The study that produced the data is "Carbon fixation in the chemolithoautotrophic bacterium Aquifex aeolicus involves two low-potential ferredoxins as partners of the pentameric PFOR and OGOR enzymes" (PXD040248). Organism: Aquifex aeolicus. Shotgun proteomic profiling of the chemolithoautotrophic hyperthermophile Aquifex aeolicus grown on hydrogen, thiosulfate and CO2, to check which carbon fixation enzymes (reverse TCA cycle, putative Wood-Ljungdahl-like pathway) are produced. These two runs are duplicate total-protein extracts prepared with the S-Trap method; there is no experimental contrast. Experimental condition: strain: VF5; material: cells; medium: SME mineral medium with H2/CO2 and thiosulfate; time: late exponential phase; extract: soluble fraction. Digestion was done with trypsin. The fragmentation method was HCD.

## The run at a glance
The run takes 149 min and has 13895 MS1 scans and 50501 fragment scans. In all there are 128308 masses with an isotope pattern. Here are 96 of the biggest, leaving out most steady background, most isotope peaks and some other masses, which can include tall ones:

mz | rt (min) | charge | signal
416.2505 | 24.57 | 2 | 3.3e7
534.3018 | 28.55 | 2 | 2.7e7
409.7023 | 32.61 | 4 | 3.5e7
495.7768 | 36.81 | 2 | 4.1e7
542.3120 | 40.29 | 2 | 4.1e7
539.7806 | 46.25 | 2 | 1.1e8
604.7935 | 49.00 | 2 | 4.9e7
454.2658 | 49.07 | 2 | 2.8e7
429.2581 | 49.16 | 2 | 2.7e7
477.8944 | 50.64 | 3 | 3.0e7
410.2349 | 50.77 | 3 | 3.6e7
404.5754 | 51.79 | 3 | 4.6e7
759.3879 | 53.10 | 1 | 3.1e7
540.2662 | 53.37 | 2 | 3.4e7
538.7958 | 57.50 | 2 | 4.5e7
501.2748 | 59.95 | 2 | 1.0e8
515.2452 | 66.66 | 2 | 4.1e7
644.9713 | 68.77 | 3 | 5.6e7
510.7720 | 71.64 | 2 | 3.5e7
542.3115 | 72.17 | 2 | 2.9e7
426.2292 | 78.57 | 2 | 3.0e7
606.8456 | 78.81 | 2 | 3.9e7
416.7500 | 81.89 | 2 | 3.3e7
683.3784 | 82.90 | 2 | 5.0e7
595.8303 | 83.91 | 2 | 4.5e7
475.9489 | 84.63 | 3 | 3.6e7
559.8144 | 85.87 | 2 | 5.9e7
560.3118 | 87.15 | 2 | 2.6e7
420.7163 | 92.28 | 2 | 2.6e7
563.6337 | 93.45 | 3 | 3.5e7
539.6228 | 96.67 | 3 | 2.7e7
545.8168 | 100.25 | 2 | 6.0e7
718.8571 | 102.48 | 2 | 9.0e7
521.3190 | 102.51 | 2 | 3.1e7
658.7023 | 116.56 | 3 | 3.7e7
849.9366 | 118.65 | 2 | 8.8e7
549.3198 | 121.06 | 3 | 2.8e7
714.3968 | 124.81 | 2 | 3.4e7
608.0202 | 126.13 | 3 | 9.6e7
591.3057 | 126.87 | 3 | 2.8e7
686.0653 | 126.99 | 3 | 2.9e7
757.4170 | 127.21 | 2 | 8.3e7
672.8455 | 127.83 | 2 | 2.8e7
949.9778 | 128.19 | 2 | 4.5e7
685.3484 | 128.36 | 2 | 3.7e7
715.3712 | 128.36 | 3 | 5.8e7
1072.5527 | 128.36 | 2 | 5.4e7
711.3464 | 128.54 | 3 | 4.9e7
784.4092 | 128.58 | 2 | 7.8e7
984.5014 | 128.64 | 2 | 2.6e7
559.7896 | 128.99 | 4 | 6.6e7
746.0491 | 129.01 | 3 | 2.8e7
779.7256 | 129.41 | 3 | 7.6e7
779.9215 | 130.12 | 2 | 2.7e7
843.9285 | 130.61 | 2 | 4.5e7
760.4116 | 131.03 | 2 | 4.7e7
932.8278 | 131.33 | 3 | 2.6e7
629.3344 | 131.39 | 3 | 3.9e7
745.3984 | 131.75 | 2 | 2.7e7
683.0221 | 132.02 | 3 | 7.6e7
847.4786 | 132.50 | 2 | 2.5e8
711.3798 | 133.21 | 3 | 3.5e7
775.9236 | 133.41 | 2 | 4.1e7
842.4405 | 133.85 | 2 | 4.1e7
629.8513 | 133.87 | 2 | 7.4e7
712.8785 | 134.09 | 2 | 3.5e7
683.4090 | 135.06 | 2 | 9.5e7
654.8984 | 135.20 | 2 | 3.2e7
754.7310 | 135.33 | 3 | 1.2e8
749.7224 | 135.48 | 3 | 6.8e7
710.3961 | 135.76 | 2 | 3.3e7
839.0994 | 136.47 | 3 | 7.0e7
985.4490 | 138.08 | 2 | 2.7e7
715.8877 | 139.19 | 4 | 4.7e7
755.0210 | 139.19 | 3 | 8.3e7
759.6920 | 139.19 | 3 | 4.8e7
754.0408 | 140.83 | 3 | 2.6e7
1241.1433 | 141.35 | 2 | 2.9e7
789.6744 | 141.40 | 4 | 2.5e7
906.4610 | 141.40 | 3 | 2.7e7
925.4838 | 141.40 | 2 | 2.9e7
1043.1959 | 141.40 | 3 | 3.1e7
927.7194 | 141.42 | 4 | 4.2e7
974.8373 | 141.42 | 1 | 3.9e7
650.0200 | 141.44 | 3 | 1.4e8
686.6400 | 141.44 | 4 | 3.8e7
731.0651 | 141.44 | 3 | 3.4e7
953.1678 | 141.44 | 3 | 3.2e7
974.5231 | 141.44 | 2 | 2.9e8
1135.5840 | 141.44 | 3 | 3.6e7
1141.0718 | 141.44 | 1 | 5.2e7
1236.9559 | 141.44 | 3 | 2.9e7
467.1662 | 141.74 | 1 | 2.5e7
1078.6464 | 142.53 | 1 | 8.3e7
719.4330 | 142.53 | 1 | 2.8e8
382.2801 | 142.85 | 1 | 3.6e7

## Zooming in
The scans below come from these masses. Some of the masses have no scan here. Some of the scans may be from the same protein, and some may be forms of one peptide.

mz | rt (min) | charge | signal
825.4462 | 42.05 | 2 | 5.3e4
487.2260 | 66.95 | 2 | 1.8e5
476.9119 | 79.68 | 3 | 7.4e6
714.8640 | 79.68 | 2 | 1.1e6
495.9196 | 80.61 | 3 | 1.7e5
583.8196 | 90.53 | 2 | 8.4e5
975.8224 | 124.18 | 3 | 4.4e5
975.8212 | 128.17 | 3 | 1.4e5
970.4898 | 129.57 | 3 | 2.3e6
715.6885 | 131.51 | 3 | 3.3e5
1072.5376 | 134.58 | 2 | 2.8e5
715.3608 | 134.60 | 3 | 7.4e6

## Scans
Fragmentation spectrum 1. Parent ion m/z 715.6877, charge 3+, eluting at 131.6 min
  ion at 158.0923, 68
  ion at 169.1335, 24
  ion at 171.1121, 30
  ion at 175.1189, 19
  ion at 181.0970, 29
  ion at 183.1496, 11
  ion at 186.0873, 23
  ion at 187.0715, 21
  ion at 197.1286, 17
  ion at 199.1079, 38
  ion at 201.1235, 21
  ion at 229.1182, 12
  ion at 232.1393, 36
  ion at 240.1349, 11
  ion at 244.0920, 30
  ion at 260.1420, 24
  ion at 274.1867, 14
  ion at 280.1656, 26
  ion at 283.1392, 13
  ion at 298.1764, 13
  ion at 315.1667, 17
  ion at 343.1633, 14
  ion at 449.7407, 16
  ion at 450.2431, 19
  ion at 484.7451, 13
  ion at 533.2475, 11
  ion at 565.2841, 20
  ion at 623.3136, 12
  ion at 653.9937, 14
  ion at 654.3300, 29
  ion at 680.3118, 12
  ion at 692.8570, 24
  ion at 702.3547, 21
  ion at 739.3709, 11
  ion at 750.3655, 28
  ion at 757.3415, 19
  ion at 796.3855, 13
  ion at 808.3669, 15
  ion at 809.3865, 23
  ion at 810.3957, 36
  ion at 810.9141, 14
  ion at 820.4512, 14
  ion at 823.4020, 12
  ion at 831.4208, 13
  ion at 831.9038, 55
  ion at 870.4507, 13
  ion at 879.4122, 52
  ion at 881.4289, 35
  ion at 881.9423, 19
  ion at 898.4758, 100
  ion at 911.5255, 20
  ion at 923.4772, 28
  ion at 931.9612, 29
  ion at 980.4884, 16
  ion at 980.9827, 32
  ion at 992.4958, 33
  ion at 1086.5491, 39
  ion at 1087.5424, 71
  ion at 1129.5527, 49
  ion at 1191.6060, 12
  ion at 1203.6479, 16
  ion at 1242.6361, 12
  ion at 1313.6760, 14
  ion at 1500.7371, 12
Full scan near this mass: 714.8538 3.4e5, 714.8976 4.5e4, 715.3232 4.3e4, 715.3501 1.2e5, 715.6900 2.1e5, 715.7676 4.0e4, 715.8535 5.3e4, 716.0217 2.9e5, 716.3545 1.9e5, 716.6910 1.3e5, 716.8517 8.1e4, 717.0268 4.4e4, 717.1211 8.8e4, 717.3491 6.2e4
Leading candidate: NAPTVYN(deam)AAIHIAQFWDGR, probability 98%
From: Cytochrome c peroxidase (cpx, O66533)
Assignments: 158.0923 -> a2, 175.1189 -> y1, 186.0873 -> b2, 232.1393 -> y2, 280.1656 -> internal PTV-H2O, 283.1392 -> b3, 298.1764 -> internal PTV, 450.2431 -> internal HIAQ, 533.2475 -> y4, 565.2841 -> y9^2, 653.9937 -> y17^3, 654.3300 -> y17^3 iso1, 680.3118 -> y5, 692.8570 -> y12^2, 750.3655 -> y13^2, 808.3669 -> y6, 823.4020 -> y14-NH3^2, 831.9038 -> y14^2, 879.4122 -> y7, 881.4289 -> y15^2, 931.9612 -> y16^2, 980.4884 -> y17^2, 980.9827 -> y17^2 iso1, 992.4958 -> y8, 1129.5527 -> y9, 1242.6361 -> y10, 1313.6760 -> y11

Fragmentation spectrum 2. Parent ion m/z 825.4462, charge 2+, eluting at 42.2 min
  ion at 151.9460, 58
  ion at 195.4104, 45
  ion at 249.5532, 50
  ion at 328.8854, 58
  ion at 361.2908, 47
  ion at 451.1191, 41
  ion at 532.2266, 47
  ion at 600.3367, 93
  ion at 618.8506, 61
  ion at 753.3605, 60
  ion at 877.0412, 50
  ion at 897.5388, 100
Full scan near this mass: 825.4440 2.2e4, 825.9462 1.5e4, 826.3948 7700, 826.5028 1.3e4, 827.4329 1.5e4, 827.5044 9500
Leading candidate: VAENPQNPVTPEKVK, probability 60%
From: Cytochrome c peroxidase (cpx, O66533), if the peptide is right
Assignments: 618.8506 -> y11^2, 753.3605 -> b7, 897.5388 -> y8

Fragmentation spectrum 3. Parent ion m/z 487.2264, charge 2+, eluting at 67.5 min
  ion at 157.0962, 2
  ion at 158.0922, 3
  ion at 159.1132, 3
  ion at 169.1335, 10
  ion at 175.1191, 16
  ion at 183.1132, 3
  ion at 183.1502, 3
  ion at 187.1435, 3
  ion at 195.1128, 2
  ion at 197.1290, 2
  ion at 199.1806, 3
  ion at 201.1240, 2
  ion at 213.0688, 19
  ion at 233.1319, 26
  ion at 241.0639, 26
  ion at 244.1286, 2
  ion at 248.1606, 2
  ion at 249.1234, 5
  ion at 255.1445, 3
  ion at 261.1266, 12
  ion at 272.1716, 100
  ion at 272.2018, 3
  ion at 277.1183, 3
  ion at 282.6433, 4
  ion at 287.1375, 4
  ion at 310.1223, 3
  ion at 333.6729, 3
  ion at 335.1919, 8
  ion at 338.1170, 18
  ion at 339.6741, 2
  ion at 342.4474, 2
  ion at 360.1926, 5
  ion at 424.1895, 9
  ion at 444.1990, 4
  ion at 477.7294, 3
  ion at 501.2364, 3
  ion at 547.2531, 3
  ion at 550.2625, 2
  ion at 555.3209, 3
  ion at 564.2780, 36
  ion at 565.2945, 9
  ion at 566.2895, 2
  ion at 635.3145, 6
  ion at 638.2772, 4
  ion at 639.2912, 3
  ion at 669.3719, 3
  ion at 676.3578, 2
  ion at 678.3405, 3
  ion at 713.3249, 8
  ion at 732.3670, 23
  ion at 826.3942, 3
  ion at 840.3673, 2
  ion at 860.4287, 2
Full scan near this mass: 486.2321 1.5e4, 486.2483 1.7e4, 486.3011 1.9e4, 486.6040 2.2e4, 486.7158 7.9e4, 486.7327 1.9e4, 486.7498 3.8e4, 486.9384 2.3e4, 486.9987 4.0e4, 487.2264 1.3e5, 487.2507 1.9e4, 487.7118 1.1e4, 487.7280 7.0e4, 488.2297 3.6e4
Leading candidate: M(ox)LYYDPR, probability 99%
From: Cytochrome c peroxidase (cpx, O66533)
Assignments: 158.0922 -> y1-NH3, 175.1191 -> y1, 197.1290 -> b2-CH4SO, 233.1319 -> a2, 255.1445 -> y2-NH3, 261.1266 -> b2, 272.1716 -> y2, 360.1926 -> b3-CH4SO, 424.1895 -> b3, 550.2625 -> y4, 638.2772 -> b5-CH4SO, 713.3249 -> y5

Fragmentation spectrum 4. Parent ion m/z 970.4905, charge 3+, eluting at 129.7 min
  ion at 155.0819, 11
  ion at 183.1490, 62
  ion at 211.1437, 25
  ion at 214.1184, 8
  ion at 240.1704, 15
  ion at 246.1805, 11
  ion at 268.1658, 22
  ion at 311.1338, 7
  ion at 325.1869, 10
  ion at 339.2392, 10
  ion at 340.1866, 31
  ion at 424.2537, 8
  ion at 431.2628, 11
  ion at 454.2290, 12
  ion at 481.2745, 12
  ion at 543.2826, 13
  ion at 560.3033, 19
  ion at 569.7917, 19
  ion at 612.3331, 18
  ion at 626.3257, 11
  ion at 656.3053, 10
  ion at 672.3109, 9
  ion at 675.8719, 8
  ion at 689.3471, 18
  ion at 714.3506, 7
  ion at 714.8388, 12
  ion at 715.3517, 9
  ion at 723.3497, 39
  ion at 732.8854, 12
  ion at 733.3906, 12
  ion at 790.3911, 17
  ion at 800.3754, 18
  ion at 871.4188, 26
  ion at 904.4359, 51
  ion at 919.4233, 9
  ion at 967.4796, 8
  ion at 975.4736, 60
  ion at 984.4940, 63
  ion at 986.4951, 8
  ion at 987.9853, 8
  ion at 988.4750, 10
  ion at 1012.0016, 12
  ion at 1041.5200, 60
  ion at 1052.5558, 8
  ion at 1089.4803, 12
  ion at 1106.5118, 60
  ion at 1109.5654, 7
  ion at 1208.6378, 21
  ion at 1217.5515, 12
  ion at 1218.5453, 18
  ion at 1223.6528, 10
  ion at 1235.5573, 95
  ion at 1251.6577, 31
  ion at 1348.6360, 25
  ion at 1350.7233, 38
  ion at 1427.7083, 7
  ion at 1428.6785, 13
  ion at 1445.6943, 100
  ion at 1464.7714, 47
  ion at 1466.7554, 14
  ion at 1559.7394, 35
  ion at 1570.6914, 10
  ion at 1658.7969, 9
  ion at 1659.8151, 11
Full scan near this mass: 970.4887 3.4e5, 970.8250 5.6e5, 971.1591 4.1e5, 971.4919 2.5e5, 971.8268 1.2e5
Leading candidate: AKDVEEQALGPIVNPIEMANTEENAVK, probability 99%
From: Cytochrome c peroxidase (cpx, O66533)
Assignments: 155.0819 -> internal GP, 183.1490 -> internal PI-CO, 211.1437 -> internal PI, 214.1184 -> internal VN, 246.1805 -> y2, 268.1658 -> internal LGP, 325.1869 -> internal NPI, 340.1866 -> internal PIE, 424.2537 -> internal PIVN, 431.2628 -> y4, 454.2290 -> internal NPIE, 543.2826 -> b5, 560.3033 -> y5, 569.7917 -> b11^2, 626.3257 -> b12^2, 656.3053 -> internal PIEMAN, 672.3109 -> b6, 675.8719 -> b13^2, 689.3471 -> y6, 714.3506 -> y13-H2O^2, 714.8388 -> y13-NH3^2, 723.3497 -> y13^2, 732.8854 -> b14^2, 733.3906 -> b14^2 iso1, 790.3911 -> y7, 800.3754 -> b7, 871.4188 -> b8, 904.4359 -> y8, 967.4796 -> b9-NH3, 975.4736 -> y9, 984.4940 -> b9, 1041.5200 -> b10, 1089.4803 -> y10-NH3, 1106.5118 -> y10, 1217.5515 -> y11-H2O, 1218.5453 -> y11-NH3, 1235.5573 -> y11, 1251.6577 -> b12, 1348.6360 -> y12, 1350.7233 -> b13, 1428.6785 -> y13-NH3, 1445.6943 -> y13, 1464.7714 -> b14, 1559.7394 -> y14, 1658.7969 -> y15

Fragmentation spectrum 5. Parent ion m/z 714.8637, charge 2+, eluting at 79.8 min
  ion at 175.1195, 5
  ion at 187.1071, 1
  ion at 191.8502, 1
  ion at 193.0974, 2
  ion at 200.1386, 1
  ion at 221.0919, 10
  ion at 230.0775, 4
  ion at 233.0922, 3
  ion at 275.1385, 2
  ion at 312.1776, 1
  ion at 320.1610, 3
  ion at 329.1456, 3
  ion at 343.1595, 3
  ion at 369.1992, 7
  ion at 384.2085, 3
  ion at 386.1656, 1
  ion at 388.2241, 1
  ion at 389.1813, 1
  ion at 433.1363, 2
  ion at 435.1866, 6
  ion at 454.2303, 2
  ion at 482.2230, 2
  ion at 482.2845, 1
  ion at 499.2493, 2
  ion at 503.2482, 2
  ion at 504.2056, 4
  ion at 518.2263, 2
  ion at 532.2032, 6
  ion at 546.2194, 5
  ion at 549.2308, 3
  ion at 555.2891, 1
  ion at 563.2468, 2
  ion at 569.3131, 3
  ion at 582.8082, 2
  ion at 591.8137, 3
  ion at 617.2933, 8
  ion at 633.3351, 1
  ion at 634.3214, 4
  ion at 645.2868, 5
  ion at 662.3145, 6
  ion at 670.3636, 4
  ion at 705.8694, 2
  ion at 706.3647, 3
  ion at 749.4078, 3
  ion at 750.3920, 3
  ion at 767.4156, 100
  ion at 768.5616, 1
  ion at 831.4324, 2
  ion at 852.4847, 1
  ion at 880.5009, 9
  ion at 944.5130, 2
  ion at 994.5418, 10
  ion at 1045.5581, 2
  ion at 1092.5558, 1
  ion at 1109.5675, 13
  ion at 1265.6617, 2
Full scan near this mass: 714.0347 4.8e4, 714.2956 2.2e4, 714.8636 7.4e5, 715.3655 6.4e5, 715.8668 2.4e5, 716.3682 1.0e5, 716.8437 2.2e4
Leading candidate: YGVDNLPTSIGHR, probability 99%
From: Cytochrome c peroxidase (cpx, O66533)
Assignments: 175.1195 -> y1, 193.0974 -> a2, 221.0919 -> b2, 230.0775 -> internal DN, 312.1776 -> y2, 320.1610 -> b3, 329.1456 -> internal VDN, 343.1595 -> internal DNL, 369.1992 -> y3, 384.2085 -> y7^2, 386.1656 -> internal GVDN, 435.1866 -> b4, 482.2845 -> y4, 532.2032 -> b5-NH3, 549.2308 -> b5, 555.2891 -> y10^2, 569.3131 -> y5, 633.3351 -> y12^2, 634.3214 -> a6, 645.2868 -> b6-NH3, 662.3145 -> b6, 670.3636 -> y6, 749.4078 -> y7-H2O, 750.3920 -> y7-NH3, 767.4156 -> y7, 880.5009 -> y8, 994.5418 -> y9, 1109.5675 -> y10, 1265.6617 -> y12

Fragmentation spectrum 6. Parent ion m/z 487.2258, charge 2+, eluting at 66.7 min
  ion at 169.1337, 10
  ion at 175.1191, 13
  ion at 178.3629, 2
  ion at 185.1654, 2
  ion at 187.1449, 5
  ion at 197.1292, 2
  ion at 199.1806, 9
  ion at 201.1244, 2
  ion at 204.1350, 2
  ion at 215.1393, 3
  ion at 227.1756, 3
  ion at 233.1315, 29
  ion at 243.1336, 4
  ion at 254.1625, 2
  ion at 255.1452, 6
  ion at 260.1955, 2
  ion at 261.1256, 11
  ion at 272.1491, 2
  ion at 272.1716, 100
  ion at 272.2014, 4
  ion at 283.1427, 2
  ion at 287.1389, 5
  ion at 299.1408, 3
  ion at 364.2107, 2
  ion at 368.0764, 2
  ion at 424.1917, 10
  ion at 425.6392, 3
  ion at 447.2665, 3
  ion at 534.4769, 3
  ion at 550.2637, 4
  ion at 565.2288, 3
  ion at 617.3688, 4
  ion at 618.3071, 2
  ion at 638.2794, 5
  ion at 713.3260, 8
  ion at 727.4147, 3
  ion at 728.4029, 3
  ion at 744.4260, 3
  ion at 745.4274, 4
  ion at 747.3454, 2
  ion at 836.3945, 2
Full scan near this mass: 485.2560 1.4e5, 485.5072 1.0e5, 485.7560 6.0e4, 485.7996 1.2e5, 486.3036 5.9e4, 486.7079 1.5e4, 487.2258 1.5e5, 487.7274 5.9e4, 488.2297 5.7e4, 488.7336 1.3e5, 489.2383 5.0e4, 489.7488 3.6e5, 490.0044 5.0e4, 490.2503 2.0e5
The same precursor as scan 3. The peaks in common include that scan's b2, b3, y1, y2, y4 and y5.
Leading candidate: M(ox)LYYDPR, probability 99%
From: Cytochrome c peroxidase (cpx, O66533)
Assignments: 175.1191 -> y1, 197.1292 -> b2-CH4SO, 233.1315 -> a2, 254.1625 -> y2-H2O, 255.1452 -> y2-NH3, 261.1256 -> b2, 272.1716 -> y2, 424.1917 -> b3, 550.2637 -> y4, 638.2794 -> b5-CH4SO, 713.3260 -> y5

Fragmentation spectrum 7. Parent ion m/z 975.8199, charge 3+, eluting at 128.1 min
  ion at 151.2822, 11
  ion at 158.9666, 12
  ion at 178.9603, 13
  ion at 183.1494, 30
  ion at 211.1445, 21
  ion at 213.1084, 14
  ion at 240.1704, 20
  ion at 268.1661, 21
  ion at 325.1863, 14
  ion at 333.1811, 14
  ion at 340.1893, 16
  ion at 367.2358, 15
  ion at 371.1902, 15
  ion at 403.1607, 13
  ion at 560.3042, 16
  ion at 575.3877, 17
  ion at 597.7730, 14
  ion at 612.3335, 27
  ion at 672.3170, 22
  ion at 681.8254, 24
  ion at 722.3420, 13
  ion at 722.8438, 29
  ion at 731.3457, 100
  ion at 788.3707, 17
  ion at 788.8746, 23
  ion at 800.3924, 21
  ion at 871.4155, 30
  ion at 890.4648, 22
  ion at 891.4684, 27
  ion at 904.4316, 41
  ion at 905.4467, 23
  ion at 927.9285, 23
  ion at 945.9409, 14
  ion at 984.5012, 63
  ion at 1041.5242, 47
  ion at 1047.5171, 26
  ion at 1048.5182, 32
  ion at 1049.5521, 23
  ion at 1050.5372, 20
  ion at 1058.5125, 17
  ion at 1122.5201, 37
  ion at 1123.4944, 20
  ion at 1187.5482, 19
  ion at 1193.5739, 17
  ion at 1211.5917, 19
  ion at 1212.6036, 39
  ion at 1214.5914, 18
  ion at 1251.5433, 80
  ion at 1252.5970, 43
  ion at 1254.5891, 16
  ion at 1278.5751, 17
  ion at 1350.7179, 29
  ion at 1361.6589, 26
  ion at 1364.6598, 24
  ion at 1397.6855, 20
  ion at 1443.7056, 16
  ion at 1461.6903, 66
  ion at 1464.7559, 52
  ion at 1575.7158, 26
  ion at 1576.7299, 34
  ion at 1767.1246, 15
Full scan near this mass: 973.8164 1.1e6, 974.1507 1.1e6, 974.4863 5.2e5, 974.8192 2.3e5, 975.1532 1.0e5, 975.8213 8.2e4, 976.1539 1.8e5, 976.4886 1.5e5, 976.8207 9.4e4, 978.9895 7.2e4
Against scan 4, this peptide measures about 15.99 Da heavier. The peaks in common include that scan's b7, b8, b9, b10, b13, b14, y5 and y8. Shifted by that mass, divided by the ion's charge: scan 4's y10 to 1122.5201, y11 to 1251.5433, y13 to 1461.6903, y13^2 to 731.3457, y14 to 1575.7158.
Leading candidate: AKDVEEQALGPIVNPIEM(ox)ANTEENAVK, probability 90%
From: Cytochrome c peroxidase (cpx, O66533)
Assignments: 183.1494 -> internal PI-CO, 211.1445 -> internal PI, 268.1661 -> internal LGP, 325.1863 -> internal NPI, 340.1893 -> internal PIE, 367.2358 -> internal GPIV, 560.3042 -> y5, 672.3170 -> b6, 722.3420 -> y13-H2O^2, 722.8438 -> y13-NH3^2, 731.3457 -> y13^2, 788.3707 -> y14^2, 788.8746 -> y14^2 iso1, 800.3924 -> b7, 871.4155 -> b8, 904.4316 -> y8, 984.5012 -> b9, 1041.5242 -> b10, 1058.5125 -> y10-CH4SO, 1122.5201 -> y10, 1187.5482 -> y11-CH4SO, 1251.5433 -> y11, 1350.7179 -> b13, 1364.6598 -> y12, 1397.6855 -> y13-CH4SO, 1443.7056 -> y13-H2O, 1461.6903 -> y13, 1464.7559 -> b14, 1575.7158 -> y14, 1576.7299 -> y14 iso1

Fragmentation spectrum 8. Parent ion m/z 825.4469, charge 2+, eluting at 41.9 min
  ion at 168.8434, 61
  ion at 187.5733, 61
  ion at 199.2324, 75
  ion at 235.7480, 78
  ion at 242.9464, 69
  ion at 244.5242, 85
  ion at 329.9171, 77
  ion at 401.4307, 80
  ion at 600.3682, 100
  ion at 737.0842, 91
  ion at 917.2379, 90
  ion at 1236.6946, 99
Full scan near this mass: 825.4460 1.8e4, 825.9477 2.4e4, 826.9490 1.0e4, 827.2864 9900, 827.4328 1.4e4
Leading candidate: VAENPQNPVTPEKVK, probability 60%
From: Cytochrome c peroxidase (cpx, O66533), if the peptide is right
Assignments: 600.3682 -> y5, 1236.6946 -> y11

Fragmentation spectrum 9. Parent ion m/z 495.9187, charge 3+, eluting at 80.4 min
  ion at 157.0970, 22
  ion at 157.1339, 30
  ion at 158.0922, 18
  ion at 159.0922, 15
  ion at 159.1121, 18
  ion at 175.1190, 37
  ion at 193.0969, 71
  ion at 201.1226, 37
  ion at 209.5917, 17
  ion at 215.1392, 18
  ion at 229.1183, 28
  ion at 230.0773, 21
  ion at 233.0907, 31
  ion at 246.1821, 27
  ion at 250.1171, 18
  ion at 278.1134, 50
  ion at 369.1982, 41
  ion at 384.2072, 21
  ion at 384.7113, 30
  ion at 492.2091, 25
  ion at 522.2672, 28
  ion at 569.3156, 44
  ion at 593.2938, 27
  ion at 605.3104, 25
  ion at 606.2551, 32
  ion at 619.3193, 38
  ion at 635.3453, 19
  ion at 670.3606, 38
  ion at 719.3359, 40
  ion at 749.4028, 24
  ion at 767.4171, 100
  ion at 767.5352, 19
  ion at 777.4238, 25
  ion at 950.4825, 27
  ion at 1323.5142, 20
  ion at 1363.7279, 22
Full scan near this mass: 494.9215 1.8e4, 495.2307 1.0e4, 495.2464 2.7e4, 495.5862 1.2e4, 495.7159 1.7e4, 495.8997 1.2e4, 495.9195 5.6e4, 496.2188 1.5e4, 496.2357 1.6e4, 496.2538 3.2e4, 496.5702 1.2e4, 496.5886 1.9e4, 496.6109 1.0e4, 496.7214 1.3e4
Compared with scan 5, this peptide measures about 57.02 Da heavier. Recurring here: that scan's y1, y3, y5, y6, y7 and y7^2. Shifted by that mass: that scan's b2 to 278.1134, b4 to 492.2091, b5 to 606.2551, b6 to 719.3359.
Leading candidate: (cam)-YGVDNLPTSIGHR, probability 75%
From: Cytochrome c peroxidase (cpx, O66533), if the peptide is right
Assignments: 157.0970 -> internal GV, 158.0922 -> y1-NH3, 175.1190 -> y1, 193.0969 -> a1, 201.1226 -> internal SI, 230.0773 -> internal DN, 250.1171 -> a2, 278.1134 -> b2, 369.1982 -> y3, 384.2072 -> y7^2, 492.2091 -> b4, 569.3156 -> y5, 606.2551 -> b5, 670.3606 -> y6, 719.3359 -> b6, 749.4028 -> y7-H2O, 767.4171 -> y7

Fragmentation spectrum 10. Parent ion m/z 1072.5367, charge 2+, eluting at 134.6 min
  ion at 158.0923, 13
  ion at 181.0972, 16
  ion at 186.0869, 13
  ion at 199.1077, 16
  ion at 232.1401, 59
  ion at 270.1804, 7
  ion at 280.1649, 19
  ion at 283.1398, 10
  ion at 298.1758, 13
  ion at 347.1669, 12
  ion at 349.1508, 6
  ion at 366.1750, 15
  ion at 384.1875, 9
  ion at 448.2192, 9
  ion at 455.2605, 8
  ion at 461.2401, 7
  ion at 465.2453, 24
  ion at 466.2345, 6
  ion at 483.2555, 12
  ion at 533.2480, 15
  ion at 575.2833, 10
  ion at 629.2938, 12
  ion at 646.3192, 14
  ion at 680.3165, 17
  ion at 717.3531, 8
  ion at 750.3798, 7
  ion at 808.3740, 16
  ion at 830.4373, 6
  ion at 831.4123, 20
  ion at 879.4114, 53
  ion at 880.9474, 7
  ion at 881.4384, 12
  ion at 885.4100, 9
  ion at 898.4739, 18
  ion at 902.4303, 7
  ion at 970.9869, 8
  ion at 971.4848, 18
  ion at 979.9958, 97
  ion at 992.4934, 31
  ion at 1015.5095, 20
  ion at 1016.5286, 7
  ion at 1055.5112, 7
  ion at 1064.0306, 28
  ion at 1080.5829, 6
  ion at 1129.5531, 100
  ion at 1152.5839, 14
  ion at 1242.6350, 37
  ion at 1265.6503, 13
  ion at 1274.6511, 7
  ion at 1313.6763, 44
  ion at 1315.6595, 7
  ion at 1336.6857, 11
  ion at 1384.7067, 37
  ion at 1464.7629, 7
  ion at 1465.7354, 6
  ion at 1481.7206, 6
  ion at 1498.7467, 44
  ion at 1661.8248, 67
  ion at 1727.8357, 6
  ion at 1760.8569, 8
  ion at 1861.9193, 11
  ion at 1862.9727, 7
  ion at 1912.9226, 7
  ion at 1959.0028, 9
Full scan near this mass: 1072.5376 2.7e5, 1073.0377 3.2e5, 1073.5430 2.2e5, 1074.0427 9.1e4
Against scan 1, this peptide measures about 0.98 Da lighter. Recurring here: scan 1's y4, y5, y6, y7, y8, y9, y10 and y11. Shifted by that mass, divided by the ion's charge: scan 1's y15^2 to 880.9474, y17^2 to 979.9958.
Leading candidate: NAPTVYNAAIHIAQFWDGR, probability 99%
From: Cytochrome c peroxidase (cpx, O66533)
Assignments: 158.0923 -> a2, 181.0972 -> internal PT-H2O, 186.0869 -> b2, 199.1077 -> internal PT, 232.1401 -> y2, 280.1649 -> internal PTV-H2O, 283.1398 -> b3, 298.1758 -> internal PTV, 347.1669 -> y3, 349.1508 -> internal YNA, 366.1750 -> b4-H2O, 384.1875 -> b4, 448.2192 -> internal VYNA, 455.2605 -> a5, 461.2401 -> internal PTVY, 465.2453 -> b5-H2O, 466.2345 -> b5-NH3, 483.2555 -> b5, 533.2480 -> y4, 575.2833 -> internal PTVYN, 629.2938 -> b6-NH3, 646.3192 -> b6, 680.3165 -> y5, 808.3740 -> y6, 831.4123 -> b8, 879.4114 -> y7, 880.9474 -> y15^2, 885.4100 -> b9-NH3, 902.4303 -> b9, 970.9869 -> y17-H2O^2, 971.4848 -> y17-NH3^2, 979.9958 -> y17^2, 992.4934 -> y8, 1015.5095 -> b10, 1064.0306 -> p-NH3^2, 1129.5531 -> y9, 1152.5839 -> b11, 1242.6350 -> y10, 1265.6503 -> b12, 1313.6763 -> y11, 1336.6857 -> b13, 1384.7067 -> y12, 1464.7629 -> b14, 1481.7206 -> y13-NH3, 1498.7467 -> y13, 1661.8248 -> y14, 1760.8569 -> y15, 1861.9193 -> y16, 1912.9226 -> b17, 1959.0028 -> y17

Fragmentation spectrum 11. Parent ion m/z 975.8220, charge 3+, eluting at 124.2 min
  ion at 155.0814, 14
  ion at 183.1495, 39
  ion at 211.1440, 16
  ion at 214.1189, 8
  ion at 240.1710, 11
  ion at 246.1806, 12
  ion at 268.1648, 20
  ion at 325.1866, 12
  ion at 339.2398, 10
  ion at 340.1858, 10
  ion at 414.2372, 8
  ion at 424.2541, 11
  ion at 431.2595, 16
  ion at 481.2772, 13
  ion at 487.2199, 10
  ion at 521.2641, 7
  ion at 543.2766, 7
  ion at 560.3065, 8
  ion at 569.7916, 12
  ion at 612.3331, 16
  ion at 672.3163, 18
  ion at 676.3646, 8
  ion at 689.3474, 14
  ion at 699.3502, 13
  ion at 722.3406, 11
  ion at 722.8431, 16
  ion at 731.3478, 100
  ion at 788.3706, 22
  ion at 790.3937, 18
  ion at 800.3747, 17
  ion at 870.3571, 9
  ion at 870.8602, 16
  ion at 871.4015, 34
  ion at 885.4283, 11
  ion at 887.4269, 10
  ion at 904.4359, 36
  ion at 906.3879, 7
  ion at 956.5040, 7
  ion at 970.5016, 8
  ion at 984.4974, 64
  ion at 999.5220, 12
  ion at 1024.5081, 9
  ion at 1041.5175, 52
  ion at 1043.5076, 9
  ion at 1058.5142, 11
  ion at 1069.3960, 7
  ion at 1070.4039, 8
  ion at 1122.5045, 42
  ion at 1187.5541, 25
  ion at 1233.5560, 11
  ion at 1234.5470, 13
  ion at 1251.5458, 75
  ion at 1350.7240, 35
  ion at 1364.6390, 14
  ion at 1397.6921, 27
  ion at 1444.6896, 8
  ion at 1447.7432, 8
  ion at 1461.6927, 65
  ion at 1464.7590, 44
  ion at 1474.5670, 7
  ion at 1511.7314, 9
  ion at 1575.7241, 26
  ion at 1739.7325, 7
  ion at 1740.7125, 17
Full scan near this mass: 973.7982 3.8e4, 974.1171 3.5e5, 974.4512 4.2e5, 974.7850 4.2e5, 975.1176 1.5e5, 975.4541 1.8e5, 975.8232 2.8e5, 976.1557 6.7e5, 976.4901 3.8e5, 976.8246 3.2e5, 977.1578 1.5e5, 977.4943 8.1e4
The same precursor as scan 7, but 4 min earlier. The peaks in common include that scan's y8, y10, y11, y12, y13, y13^2, y14 and y14^2.
Leading candidate: AKDVEEQALGPIVNPIEM(ox)ANTEENAVK, probability 99%
From: Cytochrome c peroxidase (cpx, O66533)
Assignments: 155.0814 -> internal GP, 183.1495 -> internal PI-CO, 211.1440 -> internal PI, 214.1189 -> internal VN, 246.1806 -> y2, 268.1648 -> internal LGP, 325.1866 -> internal NPI, 340.1858 -> internal PIE, 414.2372 -> b4, 424.2541 -> internal PIVN, 431.2595 -> y4, 487.2199 -> internal PIEM(ox), 521.2641 -> b10^2, 543.2766 -> b5, 560.3065 -> y5, 569.7916 -> b11^2, 672.3163 -> b6, 689.3474 -> y6, 699.3502 -> y13-CH4SO^2, 722.3406 -> y13-H2O^2, 722.8431 -> y13-NH3^2, 731.3478 -> y13^2, 788.3706 -> y14^2, 790.3937 -> y7, 800.3747 -> b7, 871.4015 -> b8, 885.4283 -> y16-H2O^2, 904.4359 -> y8, 956.5040 -> a9, 984.4974 -> b9, 1024.5081 -> b10-NH3, 1041.5175 -> b10, 1058.5142 -> y10-CH4SO, 1122.5045 -> y10, 1187.5541 -> y11-CH4SO, 1233.5560 -> y11-H2O, 1234.5470 -> y11-NH3, 1251.5458 -> y11, 1350.7240 -> b13, 1364.6390 -> y12, 1397.6921 -> y13-CH4SO, 1447.7432 -> b14-NH3, 1461.6927 -> y13, 1464.7590 -> b14, 1511.7314 -> y14-CH4SO, 1575.7241 -> y14

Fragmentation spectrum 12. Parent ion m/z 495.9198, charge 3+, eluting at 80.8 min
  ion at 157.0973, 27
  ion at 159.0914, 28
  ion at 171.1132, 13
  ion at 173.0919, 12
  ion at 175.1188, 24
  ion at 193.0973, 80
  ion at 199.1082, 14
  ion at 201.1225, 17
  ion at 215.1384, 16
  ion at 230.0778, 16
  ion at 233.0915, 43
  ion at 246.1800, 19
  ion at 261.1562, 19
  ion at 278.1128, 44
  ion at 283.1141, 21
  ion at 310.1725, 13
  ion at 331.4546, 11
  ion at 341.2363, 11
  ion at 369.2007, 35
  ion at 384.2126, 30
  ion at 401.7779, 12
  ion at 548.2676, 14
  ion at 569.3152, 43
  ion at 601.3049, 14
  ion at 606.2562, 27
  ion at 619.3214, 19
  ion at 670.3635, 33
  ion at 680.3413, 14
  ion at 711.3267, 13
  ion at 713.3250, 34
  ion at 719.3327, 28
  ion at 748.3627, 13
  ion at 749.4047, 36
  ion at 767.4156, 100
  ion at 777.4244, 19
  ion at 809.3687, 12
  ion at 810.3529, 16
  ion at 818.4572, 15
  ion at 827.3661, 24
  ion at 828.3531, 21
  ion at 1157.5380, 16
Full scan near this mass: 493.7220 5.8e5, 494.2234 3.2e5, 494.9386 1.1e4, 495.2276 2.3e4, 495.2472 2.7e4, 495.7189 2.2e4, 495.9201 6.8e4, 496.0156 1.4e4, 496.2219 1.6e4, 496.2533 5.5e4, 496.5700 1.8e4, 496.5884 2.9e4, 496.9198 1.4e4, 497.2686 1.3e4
Against scan 5, this peptide measures about 57.02 Da heavier. Shared peaks include scan 5's y1, y3, y5, y6, y7 and y7^2. Shifted by that mass: that scan's b2 to 278.1128, b5 to 606.2562, b6 to 719.3327.
Leading candidate: (cam)-YGVDNLPTSIGHR, probability 70%
From: Cytochrome c peroxidase (cpx, O66533), if the peptide is right
Assignments: 157.0973 -> internal GV, 171.1132 -> internal IG, 175.1188 -> y1, 193.0973 -> a1, 199.1082 -> internal PT, 201.1225 -> internal SI, 230.0778 -> internal DN, 278.1128 -> b2, 369.2007 -> y3, 384.2126 -> y7^2, 569.3152 -> y5, 606.2562 -> b5, 670.3635 -> y6, 719.3327 -> b6, 749.4047 -> y7-H2O, 767.4156 -> y7, 1157.5380 -> b11-NH3

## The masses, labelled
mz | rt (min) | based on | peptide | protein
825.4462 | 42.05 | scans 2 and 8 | VAENPQNPVTPEKVK (uncertain) | cpx, if the peptide is right
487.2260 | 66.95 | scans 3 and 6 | M(ox)LYYDPR | cpx
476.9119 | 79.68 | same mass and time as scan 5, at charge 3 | YGVDNLPTSIGHR | cpx
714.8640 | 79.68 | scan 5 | YGVDNLPTSIGHR | cpx
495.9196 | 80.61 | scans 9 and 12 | (cam)-YGVDNLPTSIGHR (uncertain) | cpx, if the peptide is right
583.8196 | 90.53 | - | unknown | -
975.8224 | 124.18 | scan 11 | AKDVEEQALGPIVNPIEM(ox)ANTEENAVK | cpx
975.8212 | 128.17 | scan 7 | AKDVEEQALGPIVNPIEM(ox)ANTEENAVK | cpx
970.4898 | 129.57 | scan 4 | AKDVEEQALGPIVNPIEMANTEENAVK | cpx
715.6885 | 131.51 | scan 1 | NAPTVYN(deam)AAIHIAQFWDGR | cpx
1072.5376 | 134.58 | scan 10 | NAPTVYNAAIHIAQFWDGR | cpx
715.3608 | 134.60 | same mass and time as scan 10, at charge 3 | NAPTVYNAAIHIAQFWDGR | cpx

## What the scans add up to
- Scans 1, 3, 4, 5, 6, 7, 10 and 11: 4 peptides of Cytochrome c peroxidase (cpx, O66533). These scans cover residues 58-64, 82-94 and 101-146 of its 355 residues. Scans 2, 8, 9 and 12 may belong here too.